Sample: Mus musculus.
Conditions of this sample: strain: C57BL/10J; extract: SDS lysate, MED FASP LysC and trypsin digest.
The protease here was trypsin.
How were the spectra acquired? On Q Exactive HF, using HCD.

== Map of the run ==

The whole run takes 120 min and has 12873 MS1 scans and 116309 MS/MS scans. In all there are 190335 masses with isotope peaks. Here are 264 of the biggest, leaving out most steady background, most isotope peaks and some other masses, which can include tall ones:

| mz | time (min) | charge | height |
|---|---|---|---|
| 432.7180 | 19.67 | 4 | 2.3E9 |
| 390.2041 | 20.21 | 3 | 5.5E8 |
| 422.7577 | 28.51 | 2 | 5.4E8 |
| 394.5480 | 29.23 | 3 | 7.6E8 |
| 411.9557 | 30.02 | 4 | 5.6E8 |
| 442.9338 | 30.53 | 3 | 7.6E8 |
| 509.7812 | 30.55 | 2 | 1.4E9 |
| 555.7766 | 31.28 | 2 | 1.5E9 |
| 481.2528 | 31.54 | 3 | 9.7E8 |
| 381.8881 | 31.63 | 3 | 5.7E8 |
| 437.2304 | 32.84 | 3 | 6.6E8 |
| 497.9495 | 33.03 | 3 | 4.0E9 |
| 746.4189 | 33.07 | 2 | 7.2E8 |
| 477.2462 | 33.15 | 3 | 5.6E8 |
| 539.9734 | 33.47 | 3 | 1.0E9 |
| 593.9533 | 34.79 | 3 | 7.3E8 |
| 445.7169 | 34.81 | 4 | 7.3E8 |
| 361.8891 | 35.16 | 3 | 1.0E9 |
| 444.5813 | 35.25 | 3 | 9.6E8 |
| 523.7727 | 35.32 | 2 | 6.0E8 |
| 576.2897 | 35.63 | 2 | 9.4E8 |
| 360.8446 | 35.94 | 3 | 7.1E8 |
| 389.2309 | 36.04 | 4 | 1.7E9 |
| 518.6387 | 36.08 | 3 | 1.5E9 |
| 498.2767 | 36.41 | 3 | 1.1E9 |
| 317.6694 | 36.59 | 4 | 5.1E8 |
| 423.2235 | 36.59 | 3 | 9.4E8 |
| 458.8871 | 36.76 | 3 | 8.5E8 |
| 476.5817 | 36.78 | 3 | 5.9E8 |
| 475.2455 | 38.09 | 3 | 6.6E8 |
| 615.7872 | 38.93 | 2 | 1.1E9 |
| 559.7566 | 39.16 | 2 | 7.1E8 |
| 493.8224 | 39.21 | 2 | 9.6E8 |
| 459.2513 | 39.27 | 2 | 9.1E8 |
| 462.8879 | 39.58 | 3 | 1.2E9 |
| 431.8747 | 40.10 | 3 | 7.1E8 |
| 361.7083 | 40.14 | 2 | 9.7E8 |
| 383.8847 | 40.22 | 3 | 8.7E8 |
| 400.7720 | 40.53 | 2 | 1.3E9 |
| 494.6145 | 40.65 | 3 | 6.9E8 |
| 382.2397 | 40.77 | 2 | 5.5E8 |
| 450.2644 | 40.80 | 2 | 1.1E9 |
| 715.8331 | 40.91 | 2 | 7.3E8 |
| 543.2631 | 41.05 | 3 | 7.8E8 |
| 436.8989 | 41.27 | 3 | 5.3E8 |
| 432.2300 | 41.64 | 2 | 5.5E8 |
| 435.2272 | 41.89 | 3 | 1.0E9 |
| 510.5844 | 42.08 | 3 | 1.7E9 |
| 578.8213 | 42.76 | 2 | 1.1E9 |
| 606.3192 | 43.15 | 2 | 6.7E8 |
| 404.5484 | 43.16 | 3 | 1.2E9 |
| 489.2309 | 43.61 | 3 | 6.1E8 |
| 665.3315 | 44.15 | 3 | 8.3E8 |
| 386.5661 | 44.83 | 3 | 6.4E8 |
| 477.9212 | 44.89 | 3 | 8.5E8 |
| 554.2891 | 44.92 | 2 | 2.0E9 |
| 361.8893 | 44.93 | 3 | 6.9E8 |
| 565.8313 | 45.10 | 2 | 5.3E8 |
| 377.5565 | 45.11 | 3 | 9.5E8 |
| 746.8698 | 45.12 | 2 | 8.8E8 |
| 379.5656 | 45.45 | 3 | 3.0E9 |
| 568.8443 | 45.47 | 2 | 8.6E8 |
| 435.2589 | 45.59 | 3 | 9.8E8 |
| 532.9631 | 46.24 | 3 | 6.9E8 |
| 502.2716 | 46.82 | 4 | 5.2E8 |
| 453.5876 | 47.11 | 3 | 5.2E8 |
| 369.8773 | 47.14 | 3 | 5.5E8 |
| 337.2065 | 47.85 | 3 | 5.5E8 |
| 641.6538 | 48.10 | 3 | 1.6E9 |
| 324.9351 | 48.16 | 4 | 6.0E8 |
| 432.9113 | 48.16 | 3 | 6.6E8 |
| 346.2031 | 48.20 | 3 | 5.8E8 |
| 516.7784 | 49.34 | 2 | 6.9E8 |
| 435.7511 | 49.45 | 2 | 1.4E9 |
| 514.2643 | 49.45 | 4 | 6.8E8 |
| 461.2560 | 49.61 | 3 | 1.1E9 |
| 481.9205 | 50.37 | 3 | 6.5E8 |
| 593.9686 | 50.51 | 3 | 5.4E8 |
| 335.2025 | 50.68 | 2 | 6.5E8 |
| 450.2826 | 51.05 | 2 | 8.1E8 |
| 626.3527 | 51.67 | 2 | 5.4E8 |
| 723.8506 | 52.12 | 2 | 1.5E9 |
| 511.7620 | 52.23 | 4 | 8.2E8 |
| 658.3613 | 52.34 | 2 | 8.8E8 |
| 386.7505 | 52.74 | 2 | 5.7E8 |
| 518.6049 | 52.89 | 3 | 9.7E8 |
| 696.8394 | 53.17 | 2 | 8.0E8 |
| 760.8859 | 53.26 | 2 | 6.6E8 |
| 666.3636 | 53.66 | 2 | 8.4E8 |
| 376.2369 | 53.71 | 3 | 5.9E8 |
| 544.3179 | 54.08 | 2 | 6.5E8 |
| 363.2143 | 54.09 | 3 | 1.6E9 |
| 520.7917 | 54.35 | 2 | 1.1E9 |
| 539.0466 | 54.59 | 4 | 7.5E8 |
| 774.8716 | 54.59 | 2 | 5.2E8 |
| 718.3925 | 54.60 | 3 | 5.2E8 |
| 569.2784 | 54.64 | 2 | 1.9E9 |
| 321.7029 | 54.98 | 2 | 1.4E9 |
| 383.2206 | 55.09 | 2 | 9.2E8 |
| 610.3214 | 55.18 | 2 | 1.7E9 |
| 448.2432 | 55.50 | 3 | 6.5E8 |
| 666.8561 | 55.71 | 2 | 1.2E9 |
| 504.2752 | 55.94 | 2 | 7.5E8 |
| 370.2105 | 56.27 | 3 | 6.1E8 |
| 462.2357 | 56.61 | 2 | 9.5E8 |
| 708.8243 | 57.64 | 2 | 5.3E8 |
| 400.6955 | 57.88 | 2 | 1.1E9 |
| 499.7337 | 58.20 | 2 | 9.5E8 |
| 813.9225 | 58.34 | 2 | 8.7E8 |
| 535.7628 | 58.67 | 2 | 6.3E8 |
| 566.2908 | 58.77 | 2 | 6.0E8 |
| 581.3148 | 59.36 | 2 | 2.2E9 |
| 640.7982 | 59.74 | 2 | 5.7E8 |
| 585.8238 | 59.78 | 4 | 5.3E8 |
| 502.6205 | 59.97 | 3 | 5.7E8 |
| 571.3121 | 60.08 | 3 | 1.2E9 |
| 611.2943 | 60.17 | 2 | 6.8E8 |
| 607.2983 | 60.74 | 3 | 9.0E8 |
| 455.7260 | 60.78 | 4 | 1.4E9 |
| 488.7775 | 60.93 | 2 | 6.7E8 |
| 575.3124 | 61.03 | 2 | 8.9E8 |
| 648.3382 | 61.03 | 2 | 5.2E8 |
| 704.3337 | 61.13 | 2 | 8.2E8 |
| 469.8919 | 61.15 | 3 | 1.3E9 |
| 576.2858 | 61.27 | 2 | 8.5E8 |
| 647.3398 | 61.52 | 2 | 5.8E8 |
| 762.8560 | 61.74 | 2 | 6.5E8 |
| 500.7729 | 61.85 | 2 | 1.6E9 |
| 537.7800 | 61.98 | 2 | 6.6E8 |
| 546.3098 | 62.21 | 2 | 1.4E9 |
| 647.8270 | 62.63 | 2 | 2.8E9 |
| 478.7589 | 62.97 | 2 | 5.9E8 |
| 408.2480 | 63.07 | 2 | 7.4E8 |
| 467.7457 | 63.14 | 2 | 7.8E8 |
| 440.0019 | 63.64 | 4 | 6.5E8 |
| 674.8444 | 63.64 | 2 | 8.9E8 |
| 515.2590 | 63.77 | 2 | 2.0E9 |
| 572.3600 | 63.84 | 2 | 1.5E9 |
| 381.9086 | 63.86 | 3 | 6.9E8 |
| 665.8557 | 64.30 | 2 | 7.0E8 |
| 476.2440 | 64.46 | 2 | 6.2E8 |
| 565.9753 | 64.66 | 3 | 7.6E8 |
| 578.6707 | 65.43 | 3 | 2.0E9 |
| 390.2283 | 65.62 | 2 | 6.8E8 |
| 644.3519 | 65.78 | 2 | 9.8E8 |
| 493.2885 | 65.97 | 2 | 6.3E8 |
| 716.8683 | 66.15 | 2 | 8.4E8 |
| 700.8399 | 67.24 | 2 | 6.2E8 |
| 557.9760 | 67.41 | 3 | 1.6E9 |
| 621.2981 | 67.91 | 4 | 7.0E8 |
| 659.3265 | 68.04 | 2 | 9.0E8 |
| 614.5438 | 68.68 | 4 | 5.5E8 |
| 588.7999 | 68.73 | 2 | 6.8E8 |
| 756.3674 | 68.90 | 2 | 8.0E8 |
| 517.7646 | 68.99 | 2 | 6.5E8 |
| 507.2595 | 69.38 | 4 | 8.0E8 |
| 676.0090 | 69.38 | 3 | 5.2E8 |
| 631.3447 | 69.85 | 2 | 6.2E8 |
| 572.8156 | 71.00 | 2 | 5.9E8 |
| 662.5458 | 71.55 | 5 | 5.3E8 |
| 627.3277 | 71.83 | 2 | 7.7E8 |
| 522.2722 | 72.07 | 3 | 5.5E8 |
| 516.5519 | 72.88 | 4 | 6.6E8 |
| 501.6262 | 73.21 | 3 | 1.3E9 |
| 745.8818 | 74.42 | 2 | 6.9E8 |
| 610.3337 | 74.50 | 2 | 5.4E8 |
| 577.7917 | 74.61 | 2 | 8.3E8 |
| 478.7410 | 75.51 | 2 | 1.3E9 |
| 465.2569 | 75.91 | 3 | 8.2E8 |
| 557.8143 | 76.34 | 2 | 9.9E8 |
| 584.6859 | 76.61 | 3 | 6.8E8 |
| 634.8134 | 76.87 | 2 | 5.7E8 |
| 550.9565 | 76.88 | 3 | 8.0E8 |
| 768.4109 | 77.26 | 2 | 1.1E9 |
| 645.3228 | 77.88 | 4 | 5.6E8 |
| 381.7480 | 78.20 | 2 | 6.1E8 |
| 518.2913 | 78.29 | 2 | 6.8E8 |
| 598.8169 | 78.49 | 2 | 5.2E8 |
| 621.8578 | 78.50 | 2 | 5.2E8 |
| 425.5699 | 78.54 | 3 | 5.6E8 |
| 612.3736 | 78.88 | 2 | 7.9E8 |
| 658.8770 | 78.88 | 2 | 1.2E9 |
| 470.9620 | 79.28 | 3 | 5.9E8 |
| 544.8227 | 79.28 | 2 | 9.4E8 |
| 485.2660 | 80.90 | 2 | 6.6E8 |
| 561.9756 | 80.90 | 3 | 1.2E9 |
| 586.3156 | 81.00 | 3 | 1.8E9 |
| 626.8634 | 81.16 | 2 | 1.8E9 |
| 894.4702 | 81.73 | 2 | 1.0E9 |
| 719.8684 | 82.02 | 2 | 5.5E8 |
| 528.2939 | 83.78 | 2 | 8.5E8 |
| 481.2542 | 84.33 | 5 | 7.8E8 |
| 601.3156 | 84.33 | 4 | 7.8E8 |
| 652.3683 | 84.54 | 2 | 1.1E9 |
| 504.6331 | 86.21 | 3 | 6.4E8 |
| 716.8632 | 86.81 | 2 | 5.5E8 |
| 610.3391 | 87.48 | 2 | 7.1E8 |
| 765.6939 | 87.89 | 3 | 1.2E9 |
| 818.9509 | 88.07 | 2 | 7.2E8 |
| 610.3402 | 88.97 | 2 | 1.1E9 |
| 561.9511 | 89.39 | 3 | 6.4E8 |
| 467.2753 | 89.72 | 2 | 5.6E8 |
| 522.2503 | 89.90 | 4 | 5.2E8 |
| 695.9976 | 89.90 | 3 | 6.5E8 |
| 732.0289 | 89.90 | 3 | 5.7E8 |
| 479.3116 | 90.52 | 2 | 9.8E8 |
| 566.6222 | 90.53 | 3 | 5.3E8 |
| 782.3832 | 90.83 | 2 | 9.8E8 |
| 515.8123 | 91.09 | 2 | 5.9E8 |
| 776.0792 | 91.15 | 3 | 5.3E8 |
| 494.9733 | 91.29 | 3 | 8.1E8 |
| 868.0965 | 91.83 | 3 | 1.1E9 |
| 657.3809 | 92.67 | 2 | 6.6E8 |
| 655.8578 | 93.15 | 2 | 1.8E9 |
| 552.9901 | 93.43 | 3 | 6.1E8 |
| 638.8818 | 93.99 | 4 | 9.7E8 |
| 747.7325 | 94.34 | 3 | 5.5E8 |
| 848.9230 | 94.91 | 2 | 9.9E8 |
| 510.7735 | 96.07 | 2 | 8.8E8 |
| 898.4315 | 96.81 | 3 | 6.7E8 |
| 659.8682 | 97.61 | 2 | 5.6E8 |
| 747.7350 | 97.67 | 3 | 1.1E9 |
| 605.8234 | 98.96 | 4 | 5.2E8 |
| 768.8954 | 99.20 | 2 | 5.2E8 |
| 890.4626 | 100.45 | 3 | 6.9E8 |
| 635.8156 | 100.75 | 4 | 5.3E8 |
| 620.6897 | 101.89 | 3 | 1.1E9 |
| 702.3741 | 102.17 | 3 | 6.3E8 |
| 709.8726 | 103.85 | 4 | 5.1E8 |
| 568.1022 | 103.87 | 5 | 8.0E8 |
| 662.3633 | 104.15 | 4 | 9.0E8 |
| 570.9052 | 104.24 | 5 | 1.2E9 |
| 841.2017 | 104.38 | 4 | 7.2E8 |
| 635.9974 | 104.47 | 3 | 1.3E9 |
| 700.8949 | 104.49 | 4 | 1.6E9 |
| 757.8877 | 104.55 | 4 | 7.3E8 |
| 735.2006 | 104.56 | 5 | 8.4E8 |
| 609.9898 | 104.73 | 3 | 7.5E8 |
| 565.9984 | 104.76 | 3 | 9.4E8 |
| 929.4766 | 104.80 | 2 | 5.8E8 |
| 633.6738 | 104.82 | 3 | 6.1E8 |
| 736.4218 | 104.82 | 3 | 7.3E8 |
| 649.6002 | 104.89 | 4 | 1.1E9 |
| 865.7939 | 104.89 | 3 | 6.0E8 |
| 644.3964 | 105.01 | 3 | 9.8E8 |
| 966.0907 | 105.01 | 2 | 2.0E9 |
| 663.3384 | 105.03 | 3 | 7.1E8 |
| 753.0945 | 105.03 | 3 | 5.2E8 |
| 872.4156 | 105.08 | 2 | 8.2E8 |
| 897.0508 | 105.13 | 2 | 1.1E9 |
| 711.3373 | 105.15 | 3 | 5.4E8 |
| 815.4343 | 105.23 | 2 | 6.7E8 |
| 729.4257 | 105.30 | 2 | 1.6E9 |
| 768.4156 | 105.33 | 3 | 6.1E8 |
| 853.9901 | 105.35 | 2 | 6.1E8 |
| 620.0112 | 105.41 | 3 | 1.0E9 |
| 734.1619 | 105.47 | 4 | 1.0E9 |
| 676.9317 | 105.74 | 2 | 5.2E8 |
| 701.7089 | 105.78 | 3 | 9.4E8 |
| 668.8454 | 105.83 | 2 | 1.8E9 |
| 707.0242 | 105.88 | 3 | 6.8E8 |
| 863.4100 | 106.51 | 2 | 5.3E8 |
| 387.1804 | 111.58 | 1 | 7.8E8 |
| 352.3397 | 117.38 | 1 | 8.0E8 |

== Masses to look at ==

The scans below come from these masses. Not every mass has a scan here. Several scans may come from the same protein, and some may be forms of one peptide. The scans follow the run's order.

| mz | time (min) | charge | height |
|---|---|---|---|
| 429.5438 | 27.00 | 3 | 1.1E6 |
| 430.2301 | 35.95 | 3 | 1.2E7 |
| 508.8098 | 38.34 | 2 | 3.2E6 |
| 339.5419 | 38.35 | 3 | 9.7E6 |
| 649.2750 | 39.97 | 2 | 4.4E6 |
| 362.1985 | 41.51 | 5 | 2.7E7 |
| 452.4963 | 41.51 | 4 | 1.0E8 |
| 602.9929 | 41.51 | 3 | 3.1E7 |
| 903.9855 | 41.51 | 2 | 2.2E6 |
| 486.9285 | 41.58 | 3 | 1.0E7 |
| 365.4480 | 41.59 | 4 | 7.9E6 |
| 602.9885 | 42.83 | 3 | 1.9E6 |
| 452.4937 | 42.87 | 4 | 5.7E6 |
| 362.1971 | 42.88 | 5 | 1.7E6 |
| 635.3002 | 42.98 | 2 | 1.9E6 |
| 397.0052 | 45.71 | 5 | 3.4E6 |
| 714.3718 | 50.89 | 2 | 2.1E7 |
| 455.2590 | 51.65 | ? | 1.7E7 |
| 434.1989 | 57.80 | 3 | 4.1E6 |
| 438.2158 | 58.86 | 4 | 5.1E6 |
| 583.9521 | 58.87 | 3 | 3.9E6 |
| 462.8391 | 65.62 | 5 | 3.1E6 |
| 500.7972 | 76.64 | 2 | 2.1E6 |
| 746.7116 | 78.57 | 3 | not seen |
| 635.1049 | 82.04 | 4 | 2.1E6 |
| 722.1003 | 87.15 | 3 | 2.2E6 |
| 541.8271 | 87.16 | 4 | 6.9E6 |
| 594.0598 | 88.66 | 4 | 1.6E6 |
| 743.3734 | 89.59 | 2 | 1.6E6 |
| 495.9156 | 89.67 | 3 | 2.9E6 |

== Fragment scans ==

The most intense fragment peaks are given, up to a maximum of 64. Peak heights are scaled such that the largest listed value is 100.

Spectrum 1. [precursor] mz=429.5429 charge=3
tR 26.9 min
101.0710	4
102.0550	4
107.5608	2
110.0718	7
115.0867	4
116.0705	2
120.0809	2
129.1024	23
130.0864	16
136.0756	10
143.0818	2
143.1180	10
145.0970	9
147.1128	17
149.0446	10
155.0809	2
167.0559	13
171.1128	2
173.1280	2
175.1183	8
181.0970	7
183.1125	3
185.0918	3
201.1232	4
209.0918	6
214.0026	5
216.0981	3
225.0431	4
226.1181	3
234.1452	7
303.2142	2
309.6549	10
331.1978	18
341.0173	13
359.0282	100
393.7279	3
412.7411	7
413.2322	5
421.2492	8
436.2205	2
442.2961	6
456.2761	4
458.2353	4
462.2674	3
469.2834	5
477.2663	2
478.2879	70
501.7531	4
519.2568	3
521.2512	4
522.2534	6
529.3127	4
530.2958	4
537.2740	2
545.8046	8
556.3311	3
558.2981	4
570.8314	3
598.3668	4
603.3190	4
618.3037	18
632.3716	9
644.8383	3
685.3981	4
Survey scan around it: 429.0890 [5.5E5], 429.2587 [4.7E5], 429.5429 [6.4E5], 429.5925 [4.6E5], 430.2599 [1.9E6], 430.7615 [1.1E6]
Marked peaks:
  101.0710 a1
  102.0550 imm. E
  129.1024 y1-H2O
  130.0864 y1-NH3
  147.1128 y1
  209.0918 b2-NH3
  226.1181 b2
  303.2142 y2
  309.6549 y5(2+)
  436.2205 b4-H2O
  521.2512 y4
  522.2534 y9-H2O(2+)
  618.3037 y5
Proposed peptides: {"QPEVTNPCDRK": "near certain"}
From: Prolow-density lipoprotein receptor-related protein 1 (Lrp1, Q91ZX7)

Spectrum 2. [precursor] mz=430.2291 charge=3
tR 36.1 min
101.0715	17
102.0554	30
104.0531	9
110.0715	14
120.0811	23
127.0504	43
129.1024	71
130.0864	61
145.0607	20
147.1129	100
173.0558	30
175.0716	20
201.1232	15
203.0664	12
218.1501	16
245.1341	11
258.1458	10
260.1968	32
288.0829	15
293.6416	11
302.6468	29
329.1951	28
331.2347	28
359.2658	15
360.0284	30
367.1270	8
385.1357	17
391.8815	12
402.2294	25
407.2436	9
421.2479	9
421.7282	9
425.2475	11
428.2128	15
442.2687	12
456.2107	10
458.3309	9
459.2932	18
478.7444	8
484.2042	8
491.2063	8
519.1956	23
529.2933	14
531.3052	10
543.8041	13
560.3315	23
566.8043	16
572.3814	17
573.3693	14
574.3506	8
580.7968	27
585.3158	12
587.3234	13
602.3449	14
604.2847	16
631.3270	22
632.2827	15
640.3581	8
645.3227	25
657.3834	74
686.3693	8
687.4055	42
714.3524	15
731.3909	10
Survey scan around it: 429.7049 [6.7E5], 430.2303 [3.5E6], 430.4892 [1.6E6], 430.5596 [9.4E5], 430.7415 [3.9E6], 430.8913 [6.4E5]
Marked peaks:
  129.1024 y1-H2O
  130.0864 y1-NH3
  147.1129 y1
  175.0716 a2
  203.0664 b2
  329.1951 y5(2+)
  391.8815 y10(3+)
  478.7444 b9(2+)
  491.2063 a5
  519.1956 b5
  543.8041 y9(2+)
  560.3315 y4
  587.3234 y10(2+)
  604.2847 a6
  632.2827 b6
  640.3581 y5-NH3
  657.3834 y5
Proposed peptides: {"DSGRCIPARWK": "very likely"}
From: Prolow-density lipoprotein receptor-related protein 1 (Lrp1, Q91ZX7)

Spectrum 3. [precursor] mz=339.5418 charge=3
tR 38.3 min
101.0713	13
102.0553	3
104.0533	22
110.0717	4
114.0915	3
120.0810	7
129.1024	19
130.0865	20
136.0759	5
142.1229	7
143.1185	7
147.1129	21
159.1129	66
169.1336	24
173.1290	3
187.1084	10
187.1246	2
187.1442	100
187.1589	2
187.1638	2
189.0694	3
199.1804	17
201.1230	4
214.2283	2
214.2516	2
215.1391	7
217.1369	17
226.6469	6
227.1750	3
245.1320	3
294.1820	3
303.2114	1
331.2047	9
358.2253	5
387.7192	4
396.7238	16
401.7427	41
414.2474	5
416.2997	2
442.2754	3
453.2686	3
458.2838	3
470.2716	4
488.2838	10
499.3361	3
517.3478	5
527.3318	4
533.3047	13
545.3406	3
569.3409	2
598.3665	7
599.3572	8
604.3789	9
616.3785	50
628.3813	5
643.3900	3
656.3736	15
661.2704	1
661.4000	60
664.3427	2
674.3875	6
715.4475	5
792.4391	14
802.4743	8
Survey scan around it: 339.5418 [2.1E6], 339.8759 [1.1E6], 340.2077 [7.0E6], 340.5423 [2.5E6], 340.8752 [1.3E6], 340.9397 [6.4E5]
Marked peaks:
  102.0553 imm. E
  129.1024 y1-H2O
  130.0865 y1-NH3
  147.1129 y1
  187.1442 a2
  215.1391 b2
  358.2253 y6(2+)
  401.7427 y7(2+)
  414.2474 SVAR internal
  458.2838 y8(2+)
  470.2716 ARLE internal
  527.3318 y4-H2O
  545.3406 y4
  598.3665 y5-H2O
  599.3572 y5-NH3
  616.3785 y5
  628.3813 b6
  715.4475 y6
  802.4743 y7
Proposed peptides: {"TISVARLEK": "near certain"}
From: Prolow-density lipoprotein receptor-related protein 1 (Lrp1, Q91ZX7) (or a close relative)
Likely interfering peptide: ILMGSTLRK [z=3] - b2 227.1750, y2 303.2114, y3 416.2997, y4 517.3478, y5 604.3789, y6 661.4000, y7 792.4391

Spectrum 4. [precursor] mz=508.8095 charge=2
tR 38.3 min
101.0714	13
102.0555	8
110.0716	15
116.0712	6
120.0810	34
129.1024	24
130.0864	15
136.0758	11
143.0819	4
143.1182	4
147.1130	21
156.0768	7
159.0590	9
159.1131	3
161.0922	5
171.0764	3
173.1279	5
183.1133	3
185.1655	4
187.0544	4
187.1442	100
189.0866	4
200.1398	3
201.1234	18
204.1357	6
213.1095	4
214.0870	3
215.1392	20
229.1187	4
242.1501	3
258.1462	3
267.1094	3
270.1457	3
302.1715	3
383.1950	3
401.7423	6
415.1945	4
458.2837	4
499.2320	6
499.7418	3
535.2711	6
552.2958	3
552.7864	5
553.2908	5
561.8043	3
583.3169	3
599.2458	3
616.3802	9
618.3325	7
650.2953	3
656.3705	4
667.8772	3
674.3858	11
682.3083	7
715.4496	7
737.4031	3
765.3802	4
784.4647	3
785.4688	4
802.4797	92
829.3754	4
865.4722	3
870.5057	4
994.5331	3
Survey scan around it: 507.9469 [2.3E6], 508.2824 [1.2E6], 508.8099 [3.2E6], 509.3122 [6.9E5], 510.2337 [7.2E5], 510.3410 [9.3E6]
The same neutral mass as scan 3, at another charge and at about the same time. Recurring here: scan 3's b2, y1, y5, y6, y7, y7(2+) and y8(2+).
Marked peaks:
  102.0555 imm. E
  129.1024 y1-H2O
  130.0864 y1-NH3
  147.1130 y1
  173.1279 IS-CO internal
  183.1133 IS-H2O internal
  187.1442 a2
  201.1234 IS internal
  215.1392 b2
  258.1462 y2-H2O
  302.1715 b3
  401.7423 y7(2+)
  458.2837 y8(2+)
  616.3802 y5
  715.4496 y6
  784.4647 y7-H2O
  802.4797 y7
  870.5057 b8
Proposed peptides: {"TISVARLEK": "near certain"}
From: Prolow-density lipoprotein receptor-related protein 1 (Lrp1, Q91ZX7) (or a close relative)

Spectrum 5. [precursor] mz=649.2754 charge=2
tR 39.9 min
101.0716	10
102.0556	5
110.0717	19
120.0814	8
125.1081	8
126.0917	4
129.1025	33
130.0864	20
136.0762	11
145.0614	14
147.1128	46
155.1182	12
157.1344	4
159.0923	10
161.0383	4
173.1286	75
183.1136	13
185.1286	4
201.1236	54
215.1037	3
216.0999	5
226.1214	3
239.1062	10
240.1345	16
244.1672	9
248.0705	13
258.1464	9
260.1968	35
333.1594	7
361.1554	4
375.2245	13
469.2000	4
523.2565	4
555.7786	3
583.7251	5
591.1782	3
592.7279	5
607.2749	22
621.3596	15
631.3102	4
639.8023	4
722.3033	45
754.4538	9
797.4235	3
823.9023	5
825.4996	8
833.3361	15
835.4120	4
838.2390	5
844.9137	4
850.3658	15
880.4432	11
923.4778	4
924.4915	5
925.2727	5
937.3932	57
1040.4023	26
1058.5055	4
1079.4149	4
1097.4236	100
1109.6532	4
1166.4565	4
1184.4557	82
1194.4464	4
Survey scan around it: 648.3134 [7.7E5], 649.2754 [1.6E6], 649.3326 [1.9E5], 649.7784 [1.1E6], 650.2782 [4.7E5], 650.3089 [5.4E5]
Marked peaks:
  101.0716 imm. Q
  102.0556 imm. E
  129.1025 y1-H2O
  130.0864 y1-NH3
  145.0614 SG internal
  147.1128 y1
  161.0383 GC internal
  173.1286 a2
  183.1136 b2-H2O
  201.1236 b2
  216.0999 SQ internal
  240.1345 b3-H2O
  248.0705 SGC internal
  258.1464 b3
  260.1968 y2
  333.1594 a4
  361.1554 b4
  375.2245 y3
  469.2000 y8(2+)
  583.7251 y11-H2O(2+)
  592.7279 y11(2+)
  607.2749 y5
  722.3033 y6
  833.3361 y7-NH3
  850.3658 y7
  937.3932 y8
  1040.4023 y9
  1079.4149 y10-H2O
  1097.4236 y10
  1184.4557 y11
Proposed peptides: {"LSGCSQDCEDLK": "near certain"}
From: Prolow-density lipoprotein receptor-related protein 1 (Lrp1, Q91ZX7)

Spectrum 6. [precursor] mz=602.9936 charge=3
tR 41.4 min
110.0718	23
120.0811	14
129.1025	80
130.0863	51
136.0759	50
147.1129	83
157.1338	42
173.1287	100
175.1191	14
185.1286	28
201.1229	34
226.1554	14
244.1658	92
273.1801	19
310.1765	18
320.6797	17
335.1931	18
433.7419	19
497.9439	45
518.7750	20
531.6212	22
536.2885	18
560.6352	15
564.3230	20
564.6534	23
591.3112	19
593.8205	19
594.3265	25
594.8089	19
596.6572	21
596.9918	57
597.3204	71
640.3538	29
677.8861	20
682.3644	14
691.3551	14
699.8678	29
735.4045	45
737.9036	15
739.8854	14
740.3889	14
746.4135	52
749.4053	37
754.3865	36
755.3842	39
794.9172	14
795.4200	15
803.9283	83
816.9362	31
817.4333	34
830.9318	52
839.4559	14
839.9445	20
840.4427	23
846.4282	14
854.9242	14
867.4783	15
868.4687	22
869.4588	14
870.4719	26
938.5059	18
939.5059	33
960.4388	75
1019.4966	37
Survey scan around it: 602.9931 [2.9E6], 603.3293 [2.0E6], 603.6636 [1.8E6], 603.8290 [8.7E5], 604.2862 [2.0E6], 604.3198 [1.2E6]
Marked peaks:
  110.0718 imm. H
  129.1025 y1-H2O
  130.0863 y1-NH3
  147.1129 y1
  201.1229 a2
  320.6797 y5(2+)
  596.6572 precursor-H2O(3+)
  596.9918 precursor-NH3(3+)
  640.3538 y5
  754.3865 b7
  755.3842 y6
  867.4783 b8
  868.4687 y7
  938.5059 b9
  939.5059 y8
Proposed peptides: {"DIRTPNGLAIDHRAEK via the M+1 peak": "very likely"}
From: Prolow-density lipoprotein receptor-related protein 1 (Lrp1, Q91ZX7)

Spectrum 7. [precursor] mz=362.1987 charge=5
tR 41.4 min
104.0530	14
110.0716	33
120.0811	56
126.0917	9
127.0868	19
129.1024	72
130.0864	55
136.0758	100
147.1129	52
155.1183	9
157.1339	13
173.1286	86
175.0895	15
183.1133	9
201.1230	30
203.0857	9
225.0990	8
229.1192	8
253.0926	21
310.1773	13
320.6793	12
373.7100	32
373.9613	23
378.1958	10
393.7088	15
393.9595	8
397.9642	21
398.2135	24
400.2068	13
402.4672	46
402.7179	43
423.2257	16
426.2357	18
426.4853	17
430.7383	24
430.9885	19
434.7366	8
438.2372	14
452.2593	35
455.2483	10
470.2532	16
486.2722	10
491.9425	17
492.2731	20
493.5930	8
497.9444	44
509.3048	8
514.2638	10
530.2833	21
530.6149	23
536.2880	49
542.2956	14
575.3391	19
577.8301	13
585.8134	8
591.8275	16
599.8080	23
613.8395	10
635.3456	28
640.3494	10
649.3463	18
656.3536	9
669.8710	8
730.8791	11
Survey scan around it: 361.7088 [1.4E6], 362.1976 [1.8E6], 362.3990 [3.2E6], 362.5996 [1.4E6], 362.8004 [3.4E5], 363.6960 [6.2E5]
Marked peaks:
  110.0716 imm. H
  129.1024 y1-H2O
  130.0864 y1-NH3
  147.1129 y1
  201.1230 a2
  229.1192 b2
  320.6793 y5(2+)
  378.1958 y6(2+)
  434.7366 y7(2+)
  470.2532 y8(2+)
  486.2722 b4
  640.3494 y5
Proposed peptides: {"DIRTPNGLAIDHRAEK via the M+1 peak": "likely", "DIRTPN[Deamidated]GLAIDHRAEK": "long shot"}
Either deamidation, or the instrument picked a heavier isotope.
From: Prolow-density lipoprotein receptor-related protein 1 (Lrp1, Q91ZX7)

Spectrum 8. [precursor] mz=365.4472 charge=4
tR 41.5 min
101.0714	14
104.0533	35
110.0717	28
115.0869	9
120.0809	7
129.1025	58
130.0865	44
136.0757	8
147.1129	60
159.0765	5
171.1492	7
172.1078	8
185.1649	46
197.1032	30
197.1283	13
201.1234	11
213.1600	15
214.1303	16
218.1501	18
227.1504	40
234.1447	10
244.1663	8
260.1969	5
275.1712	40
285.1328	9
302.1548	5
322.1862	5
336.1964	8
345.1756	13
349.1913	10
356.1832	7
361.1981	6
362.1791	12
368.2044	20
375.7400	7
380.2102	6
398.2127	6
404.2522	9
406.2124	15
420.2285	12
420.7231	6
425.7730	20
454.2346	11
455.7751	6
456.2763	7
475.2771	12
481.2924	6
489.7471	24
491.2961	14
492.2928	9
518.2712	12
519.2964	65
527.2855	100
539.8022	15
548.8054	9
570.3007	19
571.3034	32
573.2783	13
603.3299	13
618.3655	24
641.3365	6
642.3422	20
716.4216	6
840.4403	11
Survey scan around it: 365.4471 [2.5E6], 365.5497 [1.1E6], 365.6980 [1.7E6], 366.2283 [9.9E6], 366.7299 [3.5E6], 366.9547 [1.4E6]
Marked peaks:
  104.0533 imm. M
  129.1025 y1-H2O
  130.0865 y1-NH3
  147.1129 y1
  197.1032 b2-NH3
  201.1234 y2-NH3
  214.1303 b2
  218.1501 y2
  275.1712 y3
  368.2044 b4
  375.7400 b7(2+)
  404.2522 b8(2+)
  406.2124 y4
  481.2924 b5
  489.7471 y9(2+)
  527.2855 b10(2+)
Proposed peptides: {"GRPGIIRGMDMGAK": "near certain"}
From: Prolow-density lipoprotein receptor-related protein 1 (Lrp1, Q91ZX7)

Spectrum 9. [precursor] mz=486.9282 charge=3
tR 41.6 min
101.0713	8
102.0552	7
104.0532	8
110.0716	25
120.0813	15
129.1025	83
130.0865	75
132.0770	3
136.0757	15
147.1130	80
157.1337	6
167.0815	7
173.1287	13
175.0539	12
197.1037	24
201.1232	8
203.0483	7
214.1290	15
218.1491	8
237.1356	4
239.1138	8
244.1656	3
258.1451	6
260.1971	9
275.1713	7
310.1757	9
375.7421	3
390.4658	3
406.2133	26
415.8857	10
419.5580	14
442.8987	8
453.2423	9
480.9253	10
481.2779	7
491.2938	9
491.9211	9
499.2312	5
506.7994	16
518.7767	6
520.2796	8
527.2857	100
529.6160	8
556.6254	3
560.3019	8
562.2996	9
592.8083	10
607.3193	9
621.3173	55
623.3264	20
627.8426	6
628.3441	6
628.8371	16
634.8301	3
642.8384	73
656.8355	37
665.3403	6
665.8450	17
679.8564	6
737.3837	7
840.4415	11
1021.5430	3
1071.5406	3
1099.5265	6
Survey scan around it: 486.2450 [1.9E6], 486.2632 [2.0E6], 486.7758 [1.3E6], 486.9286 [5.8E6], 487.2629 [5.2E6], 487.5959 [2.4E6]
The same neutral mass as scan 8, at another charge and at about the same time. Shared peaks include scan 8's b2, b7(2+), b10(2+), y1, y2, y3 and y4.
Marked peaks:
  104.0532 imm. M
  129.1025 y1-H2O
  130.0865 y1-NH3
  147.1130 y1
  197.1037 b2-NH3
  201.1232 y2-NH3
  214.1290 b2
  218.1491 y2
  258.1451 y3-NH3
  275.1713 y3
  375.7421 b7(2+)
  406.2133 y4
  415.8857 y12(3+)
  480.9253 precursor-H2O(3+)
  518.7767 b10-NH3(2+)
  527.2857 b10(2+)
  592.8083 b11(2+)
  621.3173 b12(2+)
  623.3264 y12(2+)
  656.8355 b13(2+)
Proposed peptides: {"GRPGIIRGMDMGAK": "very likely"}
From: Prolow-density lipoprotein receptor-related protein 1 (Lrp1, Q91ZX7)

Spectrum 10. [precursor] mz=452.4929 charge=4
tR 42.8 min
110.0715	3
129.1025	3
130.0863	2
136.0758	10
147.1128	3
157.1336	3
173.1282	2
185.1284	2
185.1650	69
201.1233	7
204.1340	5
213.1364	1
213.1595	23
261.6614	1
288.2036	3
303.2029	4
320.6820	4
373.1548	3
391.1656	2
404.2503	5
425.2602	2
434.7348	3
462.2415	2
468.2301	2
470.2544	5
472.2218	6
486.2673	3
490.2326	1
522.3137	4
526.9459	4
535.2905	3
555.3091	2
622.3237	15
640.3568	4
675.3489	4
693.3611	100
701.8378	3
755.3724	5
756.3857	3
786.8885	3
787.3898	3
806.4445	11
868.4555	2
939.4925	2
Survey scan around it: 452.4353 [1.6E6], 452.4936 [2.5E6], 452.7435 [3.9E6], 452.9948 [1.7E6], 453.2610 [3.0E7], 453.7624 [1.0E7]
Marked peaks:
  110.0715 imm. H
  129.1025 y1-H2O
  130.0863 y1-NH3
  147.1128 y1
  201.1233 a2
  320.6820 y5(2+)
  434.7348 b8(2+)
  470.2544 b9(2+)
  486.2673 b4
  526.9459 y14(3+)
  555.3091 y10(2+)
  640.3568 y5
  755.3724 b7
  868.4555 b8
  939.4925 b9
Proposed peptides: {"DIRTPN[Deamidated]GLAIDHRAEK": "very likely"}
From: Prolow-density lipoprotein receptor-related protein 1 (Lrp1, Q91ZX7)

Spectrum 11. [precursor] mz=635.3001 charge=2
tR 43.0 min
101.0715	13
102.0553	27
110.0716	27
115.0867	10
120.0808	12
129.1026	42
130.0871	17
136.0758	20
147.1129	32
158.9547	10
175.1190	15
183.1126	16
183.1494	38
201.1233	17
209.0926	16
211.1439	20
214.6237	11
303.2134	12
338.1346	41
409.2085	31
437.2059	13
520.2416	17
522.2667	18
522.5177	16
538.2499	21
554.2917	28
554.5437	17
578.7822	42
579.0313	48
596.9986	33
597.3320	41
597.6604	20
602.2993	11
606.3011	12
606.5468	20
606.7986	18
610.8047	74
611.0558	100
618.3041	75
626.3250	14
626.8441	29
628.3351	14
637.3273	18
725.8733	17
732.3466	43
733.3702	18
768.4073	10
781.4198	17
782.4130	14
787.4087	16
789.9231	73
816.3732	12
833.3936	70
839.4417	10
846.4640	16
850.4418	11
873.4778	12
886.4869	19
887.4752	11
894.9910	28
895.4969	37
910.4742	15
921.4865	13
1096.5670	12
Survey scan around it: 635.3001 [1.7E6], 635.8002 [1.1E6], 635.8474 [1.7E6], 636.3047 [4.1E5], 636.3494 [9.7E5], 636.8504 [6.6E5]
Compared with scan 1, the neutral mass is about 17.02 Da lighter. Recurring here: scan 1's y1, y2 and y5. Moved by the same mass: that scan's b2 to 209.0926.
Marked peaks:
  101.0715 imm. Q
  102.0553 imm. E
  129.1026 y1-H2O
  130.0871 y1-NH3
  147.1129 y1
  209.0926 b2
  303.2134 y2
  338.1346 b3
  409.2085 a4
  437.2059 b4
  520.2416 b5-H2O
  538.2499 b5
  618.3041 y5
  732.3466 y6
  816.3732 y7-NH3
  833.3936 y7
Proposed peptides: {"[Gln->pyro-Glu]-QPEVTNPCDRK": "near certain"}
From: Prolow-density lipoprotein receptor-related protein 1 (Lrp1, Q91ZX7)

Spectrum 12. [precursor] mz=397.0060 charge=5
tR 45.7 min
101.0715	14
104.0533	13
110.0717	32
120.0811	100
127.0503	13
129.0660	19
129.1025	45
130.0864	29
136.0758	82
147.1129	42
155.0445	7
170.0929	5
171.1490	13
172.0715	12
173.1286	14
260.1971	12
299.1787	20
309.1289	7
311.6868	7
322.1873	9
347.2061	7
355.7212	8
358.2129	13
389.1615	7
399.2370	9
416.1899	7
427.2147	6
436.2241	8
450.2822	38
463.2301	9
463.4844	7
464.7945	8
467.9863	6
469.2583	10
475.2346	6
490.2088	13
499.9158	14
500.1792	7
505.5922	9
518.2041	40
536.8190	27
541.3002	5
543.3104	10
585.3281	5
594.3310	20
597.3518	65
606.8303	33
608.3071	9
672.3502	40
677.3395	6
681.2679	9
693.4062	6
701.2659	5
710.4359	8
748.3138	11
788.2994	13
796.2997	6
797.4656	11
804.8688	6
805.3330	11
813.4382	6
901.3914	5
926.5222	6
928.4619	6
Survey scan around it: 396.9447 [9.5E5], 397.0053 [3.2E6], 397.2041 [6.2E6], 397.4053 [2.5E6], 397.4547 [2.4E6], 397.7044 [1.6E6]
Marked peaks:
  110.0717 imm. H
  129.1025 y1-H2O
  130.0864 y1-NH3
  136.0758 imm. Y
  147.1129 y1
  260.1971 y2
  358.2129 y9(3+)
  389.1615 b6-NH3(2+)
  399.2370 b3
  464.7945 y7(2+)
  518.2041 ERCE internal
  536.8190 y9(2+)
  585.3281 y10-H2O(2+)
  594.3310 y10(2+)
  804.8688 b13(2+)
Proposed peptides: {"IERCEYDGSHRYVILK": "very likely"}
From: Prolow-density lipoprotein receptor-related protein 1 (Lrp1, Q91ZX7)

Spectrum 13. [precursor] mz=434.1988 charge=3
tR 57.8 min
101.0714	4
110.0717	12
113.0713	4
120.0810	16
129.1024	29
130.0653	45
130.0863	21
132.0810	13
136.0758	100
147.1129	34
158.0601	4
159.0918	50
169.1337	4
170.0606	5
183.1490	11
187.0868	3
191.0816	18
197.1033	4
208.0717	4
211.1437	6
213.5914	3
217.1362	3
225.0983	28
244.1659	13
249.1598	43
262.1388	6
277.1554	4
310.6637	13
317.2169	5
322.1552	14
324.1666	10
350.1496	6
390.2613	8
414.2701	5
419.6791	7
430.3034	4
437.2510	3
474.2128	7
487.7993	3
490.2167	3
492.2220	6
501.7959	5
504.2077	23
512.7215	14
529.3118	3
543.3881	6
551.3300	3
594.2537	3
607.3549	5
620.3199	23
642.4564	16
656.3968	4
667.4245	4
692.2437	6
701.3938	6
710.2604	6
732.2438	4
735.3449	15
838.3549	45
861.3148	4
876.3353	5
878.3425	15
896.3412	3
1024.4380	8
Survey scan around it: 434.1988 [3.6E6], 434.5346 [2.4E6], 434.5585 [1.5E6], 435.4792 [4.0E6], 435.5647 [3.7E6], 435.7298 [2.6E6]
Marked peaks:
  129.1024 y1-H2O
  130.0863 y1-NH3
  136.0758 imm. Y
  147.1129 y1
  159.0918 imm. W
  249.1598 a2
  262.1388 y2
  277.1554 b2
  310.6637 y5(2+)
  322.1552 YW-CO internal
  350.1496 YW internal
  419.6791 y7(2+)
  474.2128 DARM internal
  504.2077 y8-NH3(2+)
  512.7215 y8(2+)
  594.2537 y9(2+)
  620.3199 y5
  735.3449 y6
  838.3549 y7
  1024.4380 y8
Proposed peptides: {"LYWCDARMDK": "near certain"}
From: Prolow-density lipoprotein receptor-related protein 1 (Lrp1, Q91ZX7)

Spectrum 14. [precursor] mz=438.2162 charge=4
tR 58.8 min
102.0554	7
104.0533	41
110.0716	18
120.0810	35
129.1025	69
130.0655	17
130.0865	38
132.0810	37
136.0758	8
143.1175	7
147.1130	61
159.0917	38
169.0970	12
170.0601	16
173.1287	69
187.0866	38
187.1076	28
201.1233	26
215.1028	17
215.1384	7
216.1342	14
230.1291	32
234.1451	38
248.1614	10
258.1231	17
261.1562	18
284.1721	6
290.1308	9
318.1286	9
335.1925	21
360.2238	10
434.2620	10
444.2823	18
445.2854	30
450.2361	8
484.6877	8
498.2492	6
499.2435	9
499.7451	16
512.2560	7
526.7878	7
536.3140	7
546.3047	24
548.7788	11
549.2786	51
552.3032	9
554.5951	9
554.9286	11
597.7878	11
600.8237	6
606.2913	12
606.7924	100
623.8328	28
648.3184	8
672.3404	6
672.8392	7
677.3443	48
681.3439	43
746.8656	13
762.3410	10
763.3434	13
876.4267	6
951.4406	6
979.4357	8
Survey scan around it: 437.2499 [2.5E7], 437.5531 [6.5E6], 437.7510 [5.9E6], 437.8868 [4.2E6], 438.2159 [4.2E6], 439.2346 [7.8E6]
Marked peaks:
  104.0533 imm. M
  110.0716 imm. H
  120.0810 imm. F
  129.1025 y1-H2O
  130.0865 y1-NH3
  147.1130 y1
  216.1342 y2-H2O
  230.1291 a2
  234.1451 y2
  258.1231 b2
  335.1925 y3
  434.2620 y4
  498.2492 y13(3+)
  623.8328 y11(2+)
  672.3404 y12-H2O(2+)
  672.8392 y12-H2O(2+) isotope
  681.3439 y12(2+)
  746.8656 y13(2+)
Proposed peptides: {"AWMDGSHRDIFVTSK": "near certain"}
From: Prolow-density lipoprotein receptor-related protein 1 (Lrp1, Q91ZX7)

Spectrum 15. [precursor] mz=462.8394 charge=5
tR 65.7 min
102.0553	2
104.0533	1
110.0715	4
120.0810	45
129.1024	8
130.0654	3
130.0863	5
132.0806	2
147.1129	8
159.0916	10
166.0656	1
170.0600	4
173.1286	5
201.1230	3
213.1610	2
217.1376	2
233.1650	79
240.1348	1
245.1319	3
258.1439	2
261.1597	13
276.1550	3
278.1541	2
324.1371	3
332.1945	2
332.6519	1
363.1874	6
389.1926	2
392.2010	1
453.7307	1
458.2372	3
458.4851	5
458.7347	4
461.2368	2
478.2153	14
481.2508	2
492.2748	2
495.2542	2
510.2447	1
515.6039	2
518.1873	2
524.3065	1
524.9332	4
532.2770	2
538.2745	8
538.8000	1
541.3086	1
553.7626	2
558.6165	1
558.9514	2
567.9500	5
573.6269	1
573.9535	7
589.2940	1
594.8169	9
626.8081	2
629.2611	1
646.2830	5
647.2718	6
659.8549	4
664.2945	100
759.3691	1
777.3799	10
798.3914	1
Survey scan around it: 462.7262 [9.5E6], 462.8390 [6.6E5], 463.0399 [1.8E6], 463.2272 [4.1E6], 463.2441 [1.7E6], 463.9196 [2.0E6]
Marked peaks:
  102.0553 imm. E
  110.0715 imm. H
  120.0810 imm. F
  129.1024 y1-H2O
  130.0863 y1-NH3
  147.1129 y1
  159.0916 imm. W
  495.2542 b8-NH3(2+)
  510.2447 y9(2+)
  541.3086 y5
  553.7626 y10(2+)
Proposed peptides: {"WLLRGQDHVVSDFSEHGSLK": "toss-up"}
From: Delta-1-pyrroline-5-carboxylate synthase (Aldh18a1, Q9Z110), if the peptide is right

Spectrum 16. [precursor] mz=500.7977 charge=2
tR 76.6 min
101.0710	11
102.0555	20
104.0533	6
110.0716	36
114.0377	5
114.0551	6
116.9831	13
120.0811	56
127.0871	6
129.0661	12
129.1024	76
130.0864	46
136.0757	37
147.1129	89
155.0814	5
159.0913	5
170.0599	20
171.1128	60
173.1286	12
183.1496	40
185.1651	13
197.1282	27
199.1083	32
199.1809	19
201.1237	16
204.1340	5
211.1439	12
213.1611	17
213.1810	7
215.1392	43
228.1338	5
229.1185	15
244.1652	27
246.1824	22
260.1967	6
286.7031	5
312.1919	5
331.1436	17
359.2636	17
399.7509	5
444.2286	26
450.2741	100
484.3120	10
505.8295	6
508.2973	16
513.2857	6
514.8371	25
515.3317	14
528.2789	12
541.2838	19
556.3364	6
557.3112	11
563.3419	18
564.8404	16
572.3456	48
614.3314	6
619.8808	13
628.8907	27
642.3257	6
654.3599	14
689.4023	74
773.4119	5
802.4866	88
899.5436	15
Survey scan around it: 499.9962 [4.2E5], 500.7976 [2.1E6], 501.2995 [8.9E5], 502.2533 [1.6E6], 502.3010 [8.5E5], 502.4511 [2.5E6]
Marked peaks:
  129.1024 y1-H2O
  130.0864 y1-NH3
  147.1129 y1
  171.1128 a2
  199.1083 b2
  246.1824 y2
  312.1919 b3
  331.1436 LCN internal
  359.2636 y3
  444.2286 LCNI internal
  450.2741 y8(2+)
  541.2838 PLCNI internal
  614.3314 a6
  642.3257 b6
  689.4023 y6
  802.4866 y7
  899.5436 y8
Proposed peptides: {"TPLCNILVK": "near certain"}
From: Protein C-mannosyl-transferase DPY19L1 (Dpy19l1, A6X919)

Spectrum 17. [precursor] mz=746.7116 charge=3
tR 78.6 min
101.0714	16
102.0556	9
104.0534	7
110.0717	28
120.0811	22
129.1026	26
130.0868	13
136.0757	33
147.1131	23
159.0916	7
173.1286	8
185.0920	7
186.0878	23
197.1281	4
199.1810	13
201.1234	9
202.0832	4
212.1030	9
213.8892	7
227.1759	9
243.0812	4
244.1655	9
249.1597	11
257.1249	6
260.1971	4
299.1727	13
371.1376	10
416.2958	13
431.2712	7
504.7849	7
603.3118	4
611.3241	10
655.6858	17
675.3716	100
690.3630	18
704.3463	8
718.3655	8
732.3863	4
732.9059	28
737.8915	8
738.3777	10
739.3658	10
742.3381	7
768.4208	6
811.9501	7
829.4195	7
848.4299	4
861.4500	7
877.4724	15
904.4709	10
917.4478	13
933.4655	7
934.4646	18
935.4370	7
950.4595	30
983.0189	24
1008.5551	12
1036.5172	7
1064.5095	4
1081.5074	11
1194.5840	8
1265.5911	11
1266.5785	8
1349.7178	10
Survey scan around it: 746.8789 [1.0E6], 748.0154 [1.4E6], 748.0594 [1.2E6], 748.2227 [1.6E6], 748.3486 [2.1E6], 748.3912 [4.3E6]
Marked peaks:
  101.0714 imm. Q
  102.0556 a1
  104.0534 imm. M
  110.0717 imm. H
  120.0811 imm. F
  129.1026 y1-H2O
  130.0868 y1-NH3
  147.1131 y1
  159.0916 imm. W
  243.0812 b2-H2O
  371.1376 b3-H2O
  416.2958 y3
  504.7849 y9(2+)
  675.3716 y12(2+)
  768.4208 y14(2+)
  861.4500 y15(2+)
  1008.5551 y9
  1349.7178 y12
Proposed peptides: {"EMQQWSVPPFPVSGHDIRK": "very likely"}
From: CCA tRNA nucleotidyltransferase 1, mitochondrial (Trnt1, Q8K1J6)

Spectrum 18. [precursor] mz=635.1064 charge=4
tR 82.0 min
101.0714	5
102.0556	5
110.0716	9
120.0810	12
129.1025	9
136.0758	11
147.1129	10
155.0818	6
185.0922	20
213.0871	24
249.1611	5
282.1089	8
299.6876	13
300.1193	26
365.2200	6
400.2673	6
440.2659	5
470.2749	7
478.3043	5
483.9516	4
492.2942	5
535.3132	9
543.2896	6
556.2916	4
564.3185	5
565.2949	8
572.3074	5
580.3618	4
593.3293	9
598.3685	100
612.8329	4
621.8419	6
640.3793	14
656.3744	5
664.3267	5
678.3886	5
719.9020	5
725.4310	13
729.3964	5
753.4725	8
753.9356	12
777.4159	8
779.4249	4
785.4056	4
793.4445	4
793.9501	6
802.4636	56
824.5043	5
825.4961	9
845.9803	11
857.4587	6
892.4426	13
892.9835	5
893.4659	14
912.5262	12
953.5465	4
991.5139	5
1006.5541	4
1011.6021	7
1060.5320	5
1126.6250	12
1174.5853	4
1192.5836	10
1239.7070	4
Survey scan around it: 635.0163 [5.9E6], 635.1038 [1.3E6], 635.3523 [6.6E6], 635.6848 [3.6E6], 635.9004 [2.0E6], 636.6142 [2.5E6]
Marked peaks:
  101.0714 imm. Q
  102.0556 a1
  110.0716 imm. H
  129.1025 y1-H2O
  147.1129 y1
  440.2659 y4
  470.2749 y13(3+)
  556.2916 b10-H2O(2+)
  565.2949 b10(2+)
  612.8329 b11-H2O(2+)
  621.8419 b11(2+)
  640.3793 y6
  678.3886 b12(2+)
  719.9020 b13-H2O(2+)
  753.4725 y7
  824.5043 y8
  857.4587 b15(2+)
  892.9835 b16(2+)
  953.5465 y9
Proposed peptides: {"EAAHSNRILHLLTQEALSIHGVK": "very likely"}
From: Delta-1-pyrroline-5-carboxylate synthase (Aldh18a1, Q9Z110)

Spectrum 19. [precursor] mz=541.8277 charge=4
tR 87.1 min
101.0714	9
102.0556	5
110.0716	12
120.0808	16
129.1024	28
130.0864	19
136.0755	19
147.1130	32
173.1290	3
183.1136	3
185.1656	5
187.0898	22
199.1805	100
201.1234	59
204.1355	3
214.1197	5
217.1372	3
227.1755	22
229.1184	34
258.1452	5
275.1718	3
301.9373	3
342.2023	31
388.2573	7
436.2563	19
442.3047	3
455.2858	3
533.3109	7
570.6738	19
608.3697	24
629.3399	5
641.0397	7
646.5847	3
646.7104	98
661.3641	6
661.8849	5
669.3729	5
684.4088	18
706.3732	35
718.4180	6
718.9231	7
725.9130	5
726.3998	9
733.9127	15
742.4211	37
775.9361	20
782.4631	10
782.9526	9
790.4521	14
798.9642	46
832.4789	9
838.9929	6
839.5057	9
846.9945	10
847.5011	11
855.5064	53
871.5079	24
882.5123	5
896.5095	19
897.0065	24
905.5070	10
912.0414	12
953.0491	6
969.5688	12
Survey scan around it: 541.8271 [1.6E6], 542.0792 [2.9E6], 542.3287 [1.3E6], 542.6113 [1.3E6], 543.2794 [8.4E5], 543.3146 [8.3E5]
Marked peaks:
  101.0714 imm. Q
  129.1024 y1-H2O
  130.0864 y1-NH3
  147.1130 y1
  199.1805 a2
  201.1234 ID-CO internal
  227.1755 b2
  229.1184 ID internal
  258.1452 y2-NH3
  275.1718 y2
  342.2023 b3
  388.2573 y3
  455.2858 b4
  570.6738 y15(3+)
  608.3697 y16(3+)
  646.7104 y17(3+)
  684.4088 y18(3+)
  733.9127 y13-NH3(2+)
  742.4211 y13(2+)
  790.4521 y14-NH3(2+)
  798.9642 y14(2+)
  846.9945 y15-NH3(2+)
  847.5011 y15-NH3(2+) isotope
  855.5064 y15(2+)
  912.0414 y16(2+)
  969.5688 y17(2+)
Proposed peptides: {"IIDLIIPRGSSQLVRDIQK": "near certain"}
From: Delta-1-pyrroline-5-carboxylate synthase (Aldh18a1, Q9Z110)

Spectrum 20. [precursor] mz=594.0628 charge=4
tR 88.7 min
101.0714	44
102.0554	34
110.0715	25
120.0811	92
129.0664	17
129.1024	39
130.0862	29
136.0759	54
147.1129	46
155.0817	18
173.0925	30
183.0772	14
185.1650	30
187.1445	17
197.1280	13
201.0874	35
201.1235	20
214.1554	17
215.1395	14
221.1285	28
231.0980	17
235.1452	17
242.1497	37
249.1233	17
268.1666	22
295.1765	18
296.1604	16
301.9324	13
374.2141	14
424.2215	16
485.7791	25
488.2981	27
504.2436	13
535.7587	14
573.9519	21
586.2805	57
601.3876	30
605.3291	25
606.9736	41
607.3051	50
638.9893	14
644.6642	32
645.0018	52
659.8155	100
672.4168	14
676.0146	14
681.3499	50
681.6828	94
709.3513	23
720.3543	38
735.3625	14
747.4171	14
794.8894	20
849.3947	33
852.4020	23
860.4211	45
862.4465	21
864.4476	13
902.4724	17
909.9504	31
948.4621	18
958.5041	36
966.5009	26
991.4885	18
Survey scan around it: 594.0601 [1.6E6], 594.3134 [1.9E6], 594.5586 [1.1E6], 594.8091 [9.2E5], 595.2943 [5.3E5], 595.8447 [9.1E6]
Marked peaks:
  101.0714 imm. Q
  102.0554 a1
  129.1024 y1-H2O
  130.0862 y1-NH3
  147.1129 y1
  173.0925 a2
  183.0772 b2-H2O
  201.0874 b2
  296.1604 b3-H2O
  374.2141 y6(2+)
  424.2215 b4-H2O
  573.9519 y14(3+)
  606.9736 y15(3+)
  607.3051 y15(3+) isotope
  644.6642 y16(3+)
  645.0018 y16(3+) isotope
  747.4171 y6
  794.8894 y13-NH3(2+)
  860.4211 y14(2+)
  862.4465 y7
  909.9504 y15(2+)
  966.5009 y16(2+)
  991.4885 y8
Proposed peptides: {"EAIQLVNTREEVEDLCRLDK": "very likely"}
From: Delta-1-pyrroline-5-carboxylate synthase (Aldh18a1, Q9Z110)

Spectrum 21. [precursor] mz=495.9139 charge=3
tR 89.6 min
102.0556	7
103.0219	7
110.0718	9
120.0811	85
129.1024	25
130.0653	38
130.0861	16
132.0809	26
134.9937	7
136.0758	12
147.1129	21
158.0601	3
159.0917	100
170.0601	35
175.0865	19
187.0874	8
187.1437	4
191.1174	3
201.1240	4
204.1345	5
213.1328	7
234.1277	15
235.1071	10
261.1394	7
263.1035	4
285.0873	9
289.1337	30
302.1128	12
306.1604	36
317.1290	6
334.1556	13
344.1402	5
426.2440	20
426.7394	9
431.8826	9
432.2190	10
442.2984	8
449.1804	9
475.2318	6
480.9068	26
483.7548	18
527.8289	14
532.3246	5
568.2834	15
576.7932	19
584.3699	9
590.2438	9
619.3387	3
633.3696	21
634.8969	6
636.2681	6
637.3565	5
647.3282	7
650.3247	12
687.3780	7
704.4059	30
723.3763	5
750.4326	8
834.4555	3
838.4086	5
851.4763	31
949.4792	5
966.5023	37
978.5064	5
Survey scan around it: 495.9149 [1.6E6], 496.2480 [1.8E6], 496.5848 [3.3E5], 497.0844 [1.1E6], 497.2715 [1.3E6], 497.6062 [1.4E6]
Marked peaks:
  120.0811 imm. F
  129.1024 y1-H2O
  130.0861 y1-NH3
  147.1129 y1
  159.0917 imm. W
  235.1071 DF-CO internal
  263.1035 DF internal
  302.1128 WD internal
  306.1604 a2
  334.1556 b2
  426.2440 y7(2+)
  449.1804 FWD internal
  483.7548 y8(2+)
  532.3246 y4
  568.2834 y9-NH3(2+)
  576.7932 y9(2+)
  633.3696 y5
  650.3247 y10(2+)
  687.3780 y6-NH3
  704.4059 y6
  834.4555 y7-NH3
  851.4763 y7
  949.4792 y8-NH3
  966.5023 y8
Proposed peptides: {"WFWDFATRTQK": "near certain"}
From: Hemopexin (Hpx, Q91X72)

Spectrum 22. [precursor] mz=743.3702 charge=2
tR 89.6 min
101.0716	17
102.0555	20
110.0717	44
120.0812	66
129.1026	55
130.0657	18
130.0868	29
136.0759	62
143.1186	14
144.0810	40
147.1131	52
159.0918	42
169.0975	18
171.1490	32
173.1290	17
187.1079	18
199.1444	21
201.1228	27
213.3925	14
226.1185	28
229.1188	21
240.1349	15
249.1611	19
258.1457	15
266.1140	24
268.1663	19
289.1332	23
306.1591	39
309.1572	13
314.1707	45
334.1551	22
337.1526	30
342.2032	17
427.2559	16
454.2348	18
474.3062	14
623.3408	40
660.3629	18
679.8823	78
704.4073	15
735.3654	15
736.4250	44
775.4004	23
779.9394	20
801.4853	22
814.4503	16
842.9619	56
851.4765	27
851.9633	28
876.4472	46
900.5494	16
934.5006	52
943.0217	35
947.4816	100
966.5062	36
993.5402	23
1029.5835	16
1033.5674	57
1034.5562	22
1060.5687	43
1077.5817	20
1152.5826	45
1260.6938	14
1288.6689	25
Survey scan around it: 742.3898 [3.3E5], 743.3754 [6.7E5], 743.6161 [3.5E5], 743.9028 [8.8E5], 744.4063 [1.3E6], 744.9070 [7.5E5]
The same neutral mass as scan 21, in a different charge state and at about the same time. The peaks in common include that scan's b2, y1, y6, y7 and y8.
Marked peaks:
  101.0716 imm. Q
  120.0812 imm. F
  129.1026 y1-H2O
  130.0868 y1-NH3
  147.1131 y1
  159.0918 imm. W
  258.1457 y2-NH3
  306.1591 a2
  334.1551 b2
  704.4073 y6
  851.4765 y7
  966.5062 y8
  1152.5826 y9
Proposed peptides: {"WFWDFATRTQK": "near certain"}
From: Hemopexin (Hpx, Q91X72)

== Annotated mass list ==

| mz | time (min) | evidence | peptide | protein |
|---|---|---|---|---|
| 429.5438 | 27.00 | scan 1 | QPEVTNPCDRK | Lrp1 |
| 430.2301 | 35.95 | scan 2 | DSGRCIPARWK | Lrp1 |
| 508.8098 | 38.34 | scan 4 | TISVARLEK | Lrp1 (or a close relative) |
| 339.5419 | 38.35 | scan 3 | TISVARLEK | Lrp1 (or a close relative) |
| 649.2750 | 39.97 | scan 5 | LSGCSQDCEDLK | Lrp1 |
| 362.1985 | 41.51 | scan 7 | DIRTPNGLAIDHRAEK via the M+1 peak (uncertain) | Lrp1 |
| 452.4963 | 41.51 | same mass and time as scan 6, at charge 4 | DIRTPNGLAIDHRAEK via the M+1 peak | Lrp1 |
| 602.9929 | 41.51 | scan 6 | DIRTPNGLAIDHRAEK via the M+1 peak | Lrp1 |
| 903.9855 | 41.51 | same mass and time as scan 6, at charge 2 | DIRTPNGLAIDHRAEK via the M+1 peak | Lrp1 |
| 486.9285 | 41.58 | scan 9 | GRPGIIRGMDMGAK | Lrp1 |
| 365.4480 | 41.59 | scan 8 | GRPGIIRGMDMGAK | Lrp1 |
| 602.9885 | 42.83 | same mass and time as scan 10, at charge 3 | DIRTPN[Deamidated]GLAIDHRAEK | Lrp1 |
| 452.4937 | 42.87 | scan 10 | DIRTPN[Deamidated]GLAIDHRAEK | Lrp1 |
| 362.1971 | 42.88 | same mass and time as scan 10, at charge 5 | DIRTPN[Deamidated]GLAIDHRAEK | Lrp1 |
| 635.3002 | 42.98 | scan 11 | [Gln->pyro-Glu]-QPEVTNPCDRK | Lrp1 |
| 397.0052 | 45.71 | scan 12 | IERCEYDGSHRYVILK | Lrp1 |
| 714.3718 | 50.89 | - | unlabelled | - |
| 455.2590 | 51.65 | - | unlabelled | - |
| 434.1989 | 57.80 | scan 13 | LYWCDARMDK | Lrp1 |
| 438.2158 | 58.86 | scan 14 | AWMDGSHRDIFVTSK | Lrp1 |
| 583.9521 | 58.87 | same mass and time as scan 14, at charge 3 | AWMDGSHRDIFVTSK | Lrp1 |
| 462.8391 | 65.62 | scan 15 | WLLRGQDHVVSDFSEHGSLK (uncertain) | Aldh18a1, if the peptide is right |
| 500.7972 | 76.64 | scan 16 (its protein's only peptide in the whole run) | TPLCNILVK | Dpy19l1 (rests on one peptide) |
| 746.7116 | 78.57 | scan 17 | EMQQWSVPPFPVSGHDIRK | Trnt1 |
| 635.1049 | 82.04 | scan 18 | EAAHSNRILHLLTQEALSIHGVK | Aldh18a1 |
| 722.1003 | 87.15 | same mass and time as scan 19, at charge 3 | IIDLIIPRGSSQLVRDIQK | Aldh18a1 |
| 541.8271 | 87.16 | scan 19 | IIDLIIPRGSSQLVRDIQK | Aldh18a1 |
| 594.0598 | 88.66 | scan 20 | EAIQLVNTREEVEDLCRLDK | Aldh18a1 |
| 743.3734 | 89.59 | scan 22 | WFWDFATRTQK | Hpx |
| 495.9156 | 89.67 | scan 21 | WFWDFATRTQK | Hpx |

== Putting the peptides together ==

- Scans 1, 2, 3, 4, 5, 6, 7, 8, 9, 10, 11, 12, 13 and 14: 9 peptides of Prolow-density lipoprotein receptor-related protein 1 (Lrp1, Q91ZX7). These scans cover residues 534-547, 627-635, 683-697, 2067-2076, 2376-2391, 2402-2417, 2950-2961, 3504-3514 and 4145-4155 of its 4545 residues. 1 of the peptides could also come from a close relative.
- Scans 18, 19 and 20: 3 peptides of Delta-1-pyrroline-5-carboxylate synthase (Aldh18a1, Q9Z110). These scans cover residues 508-569 of its 795 residues. Scan 15 may belong here too.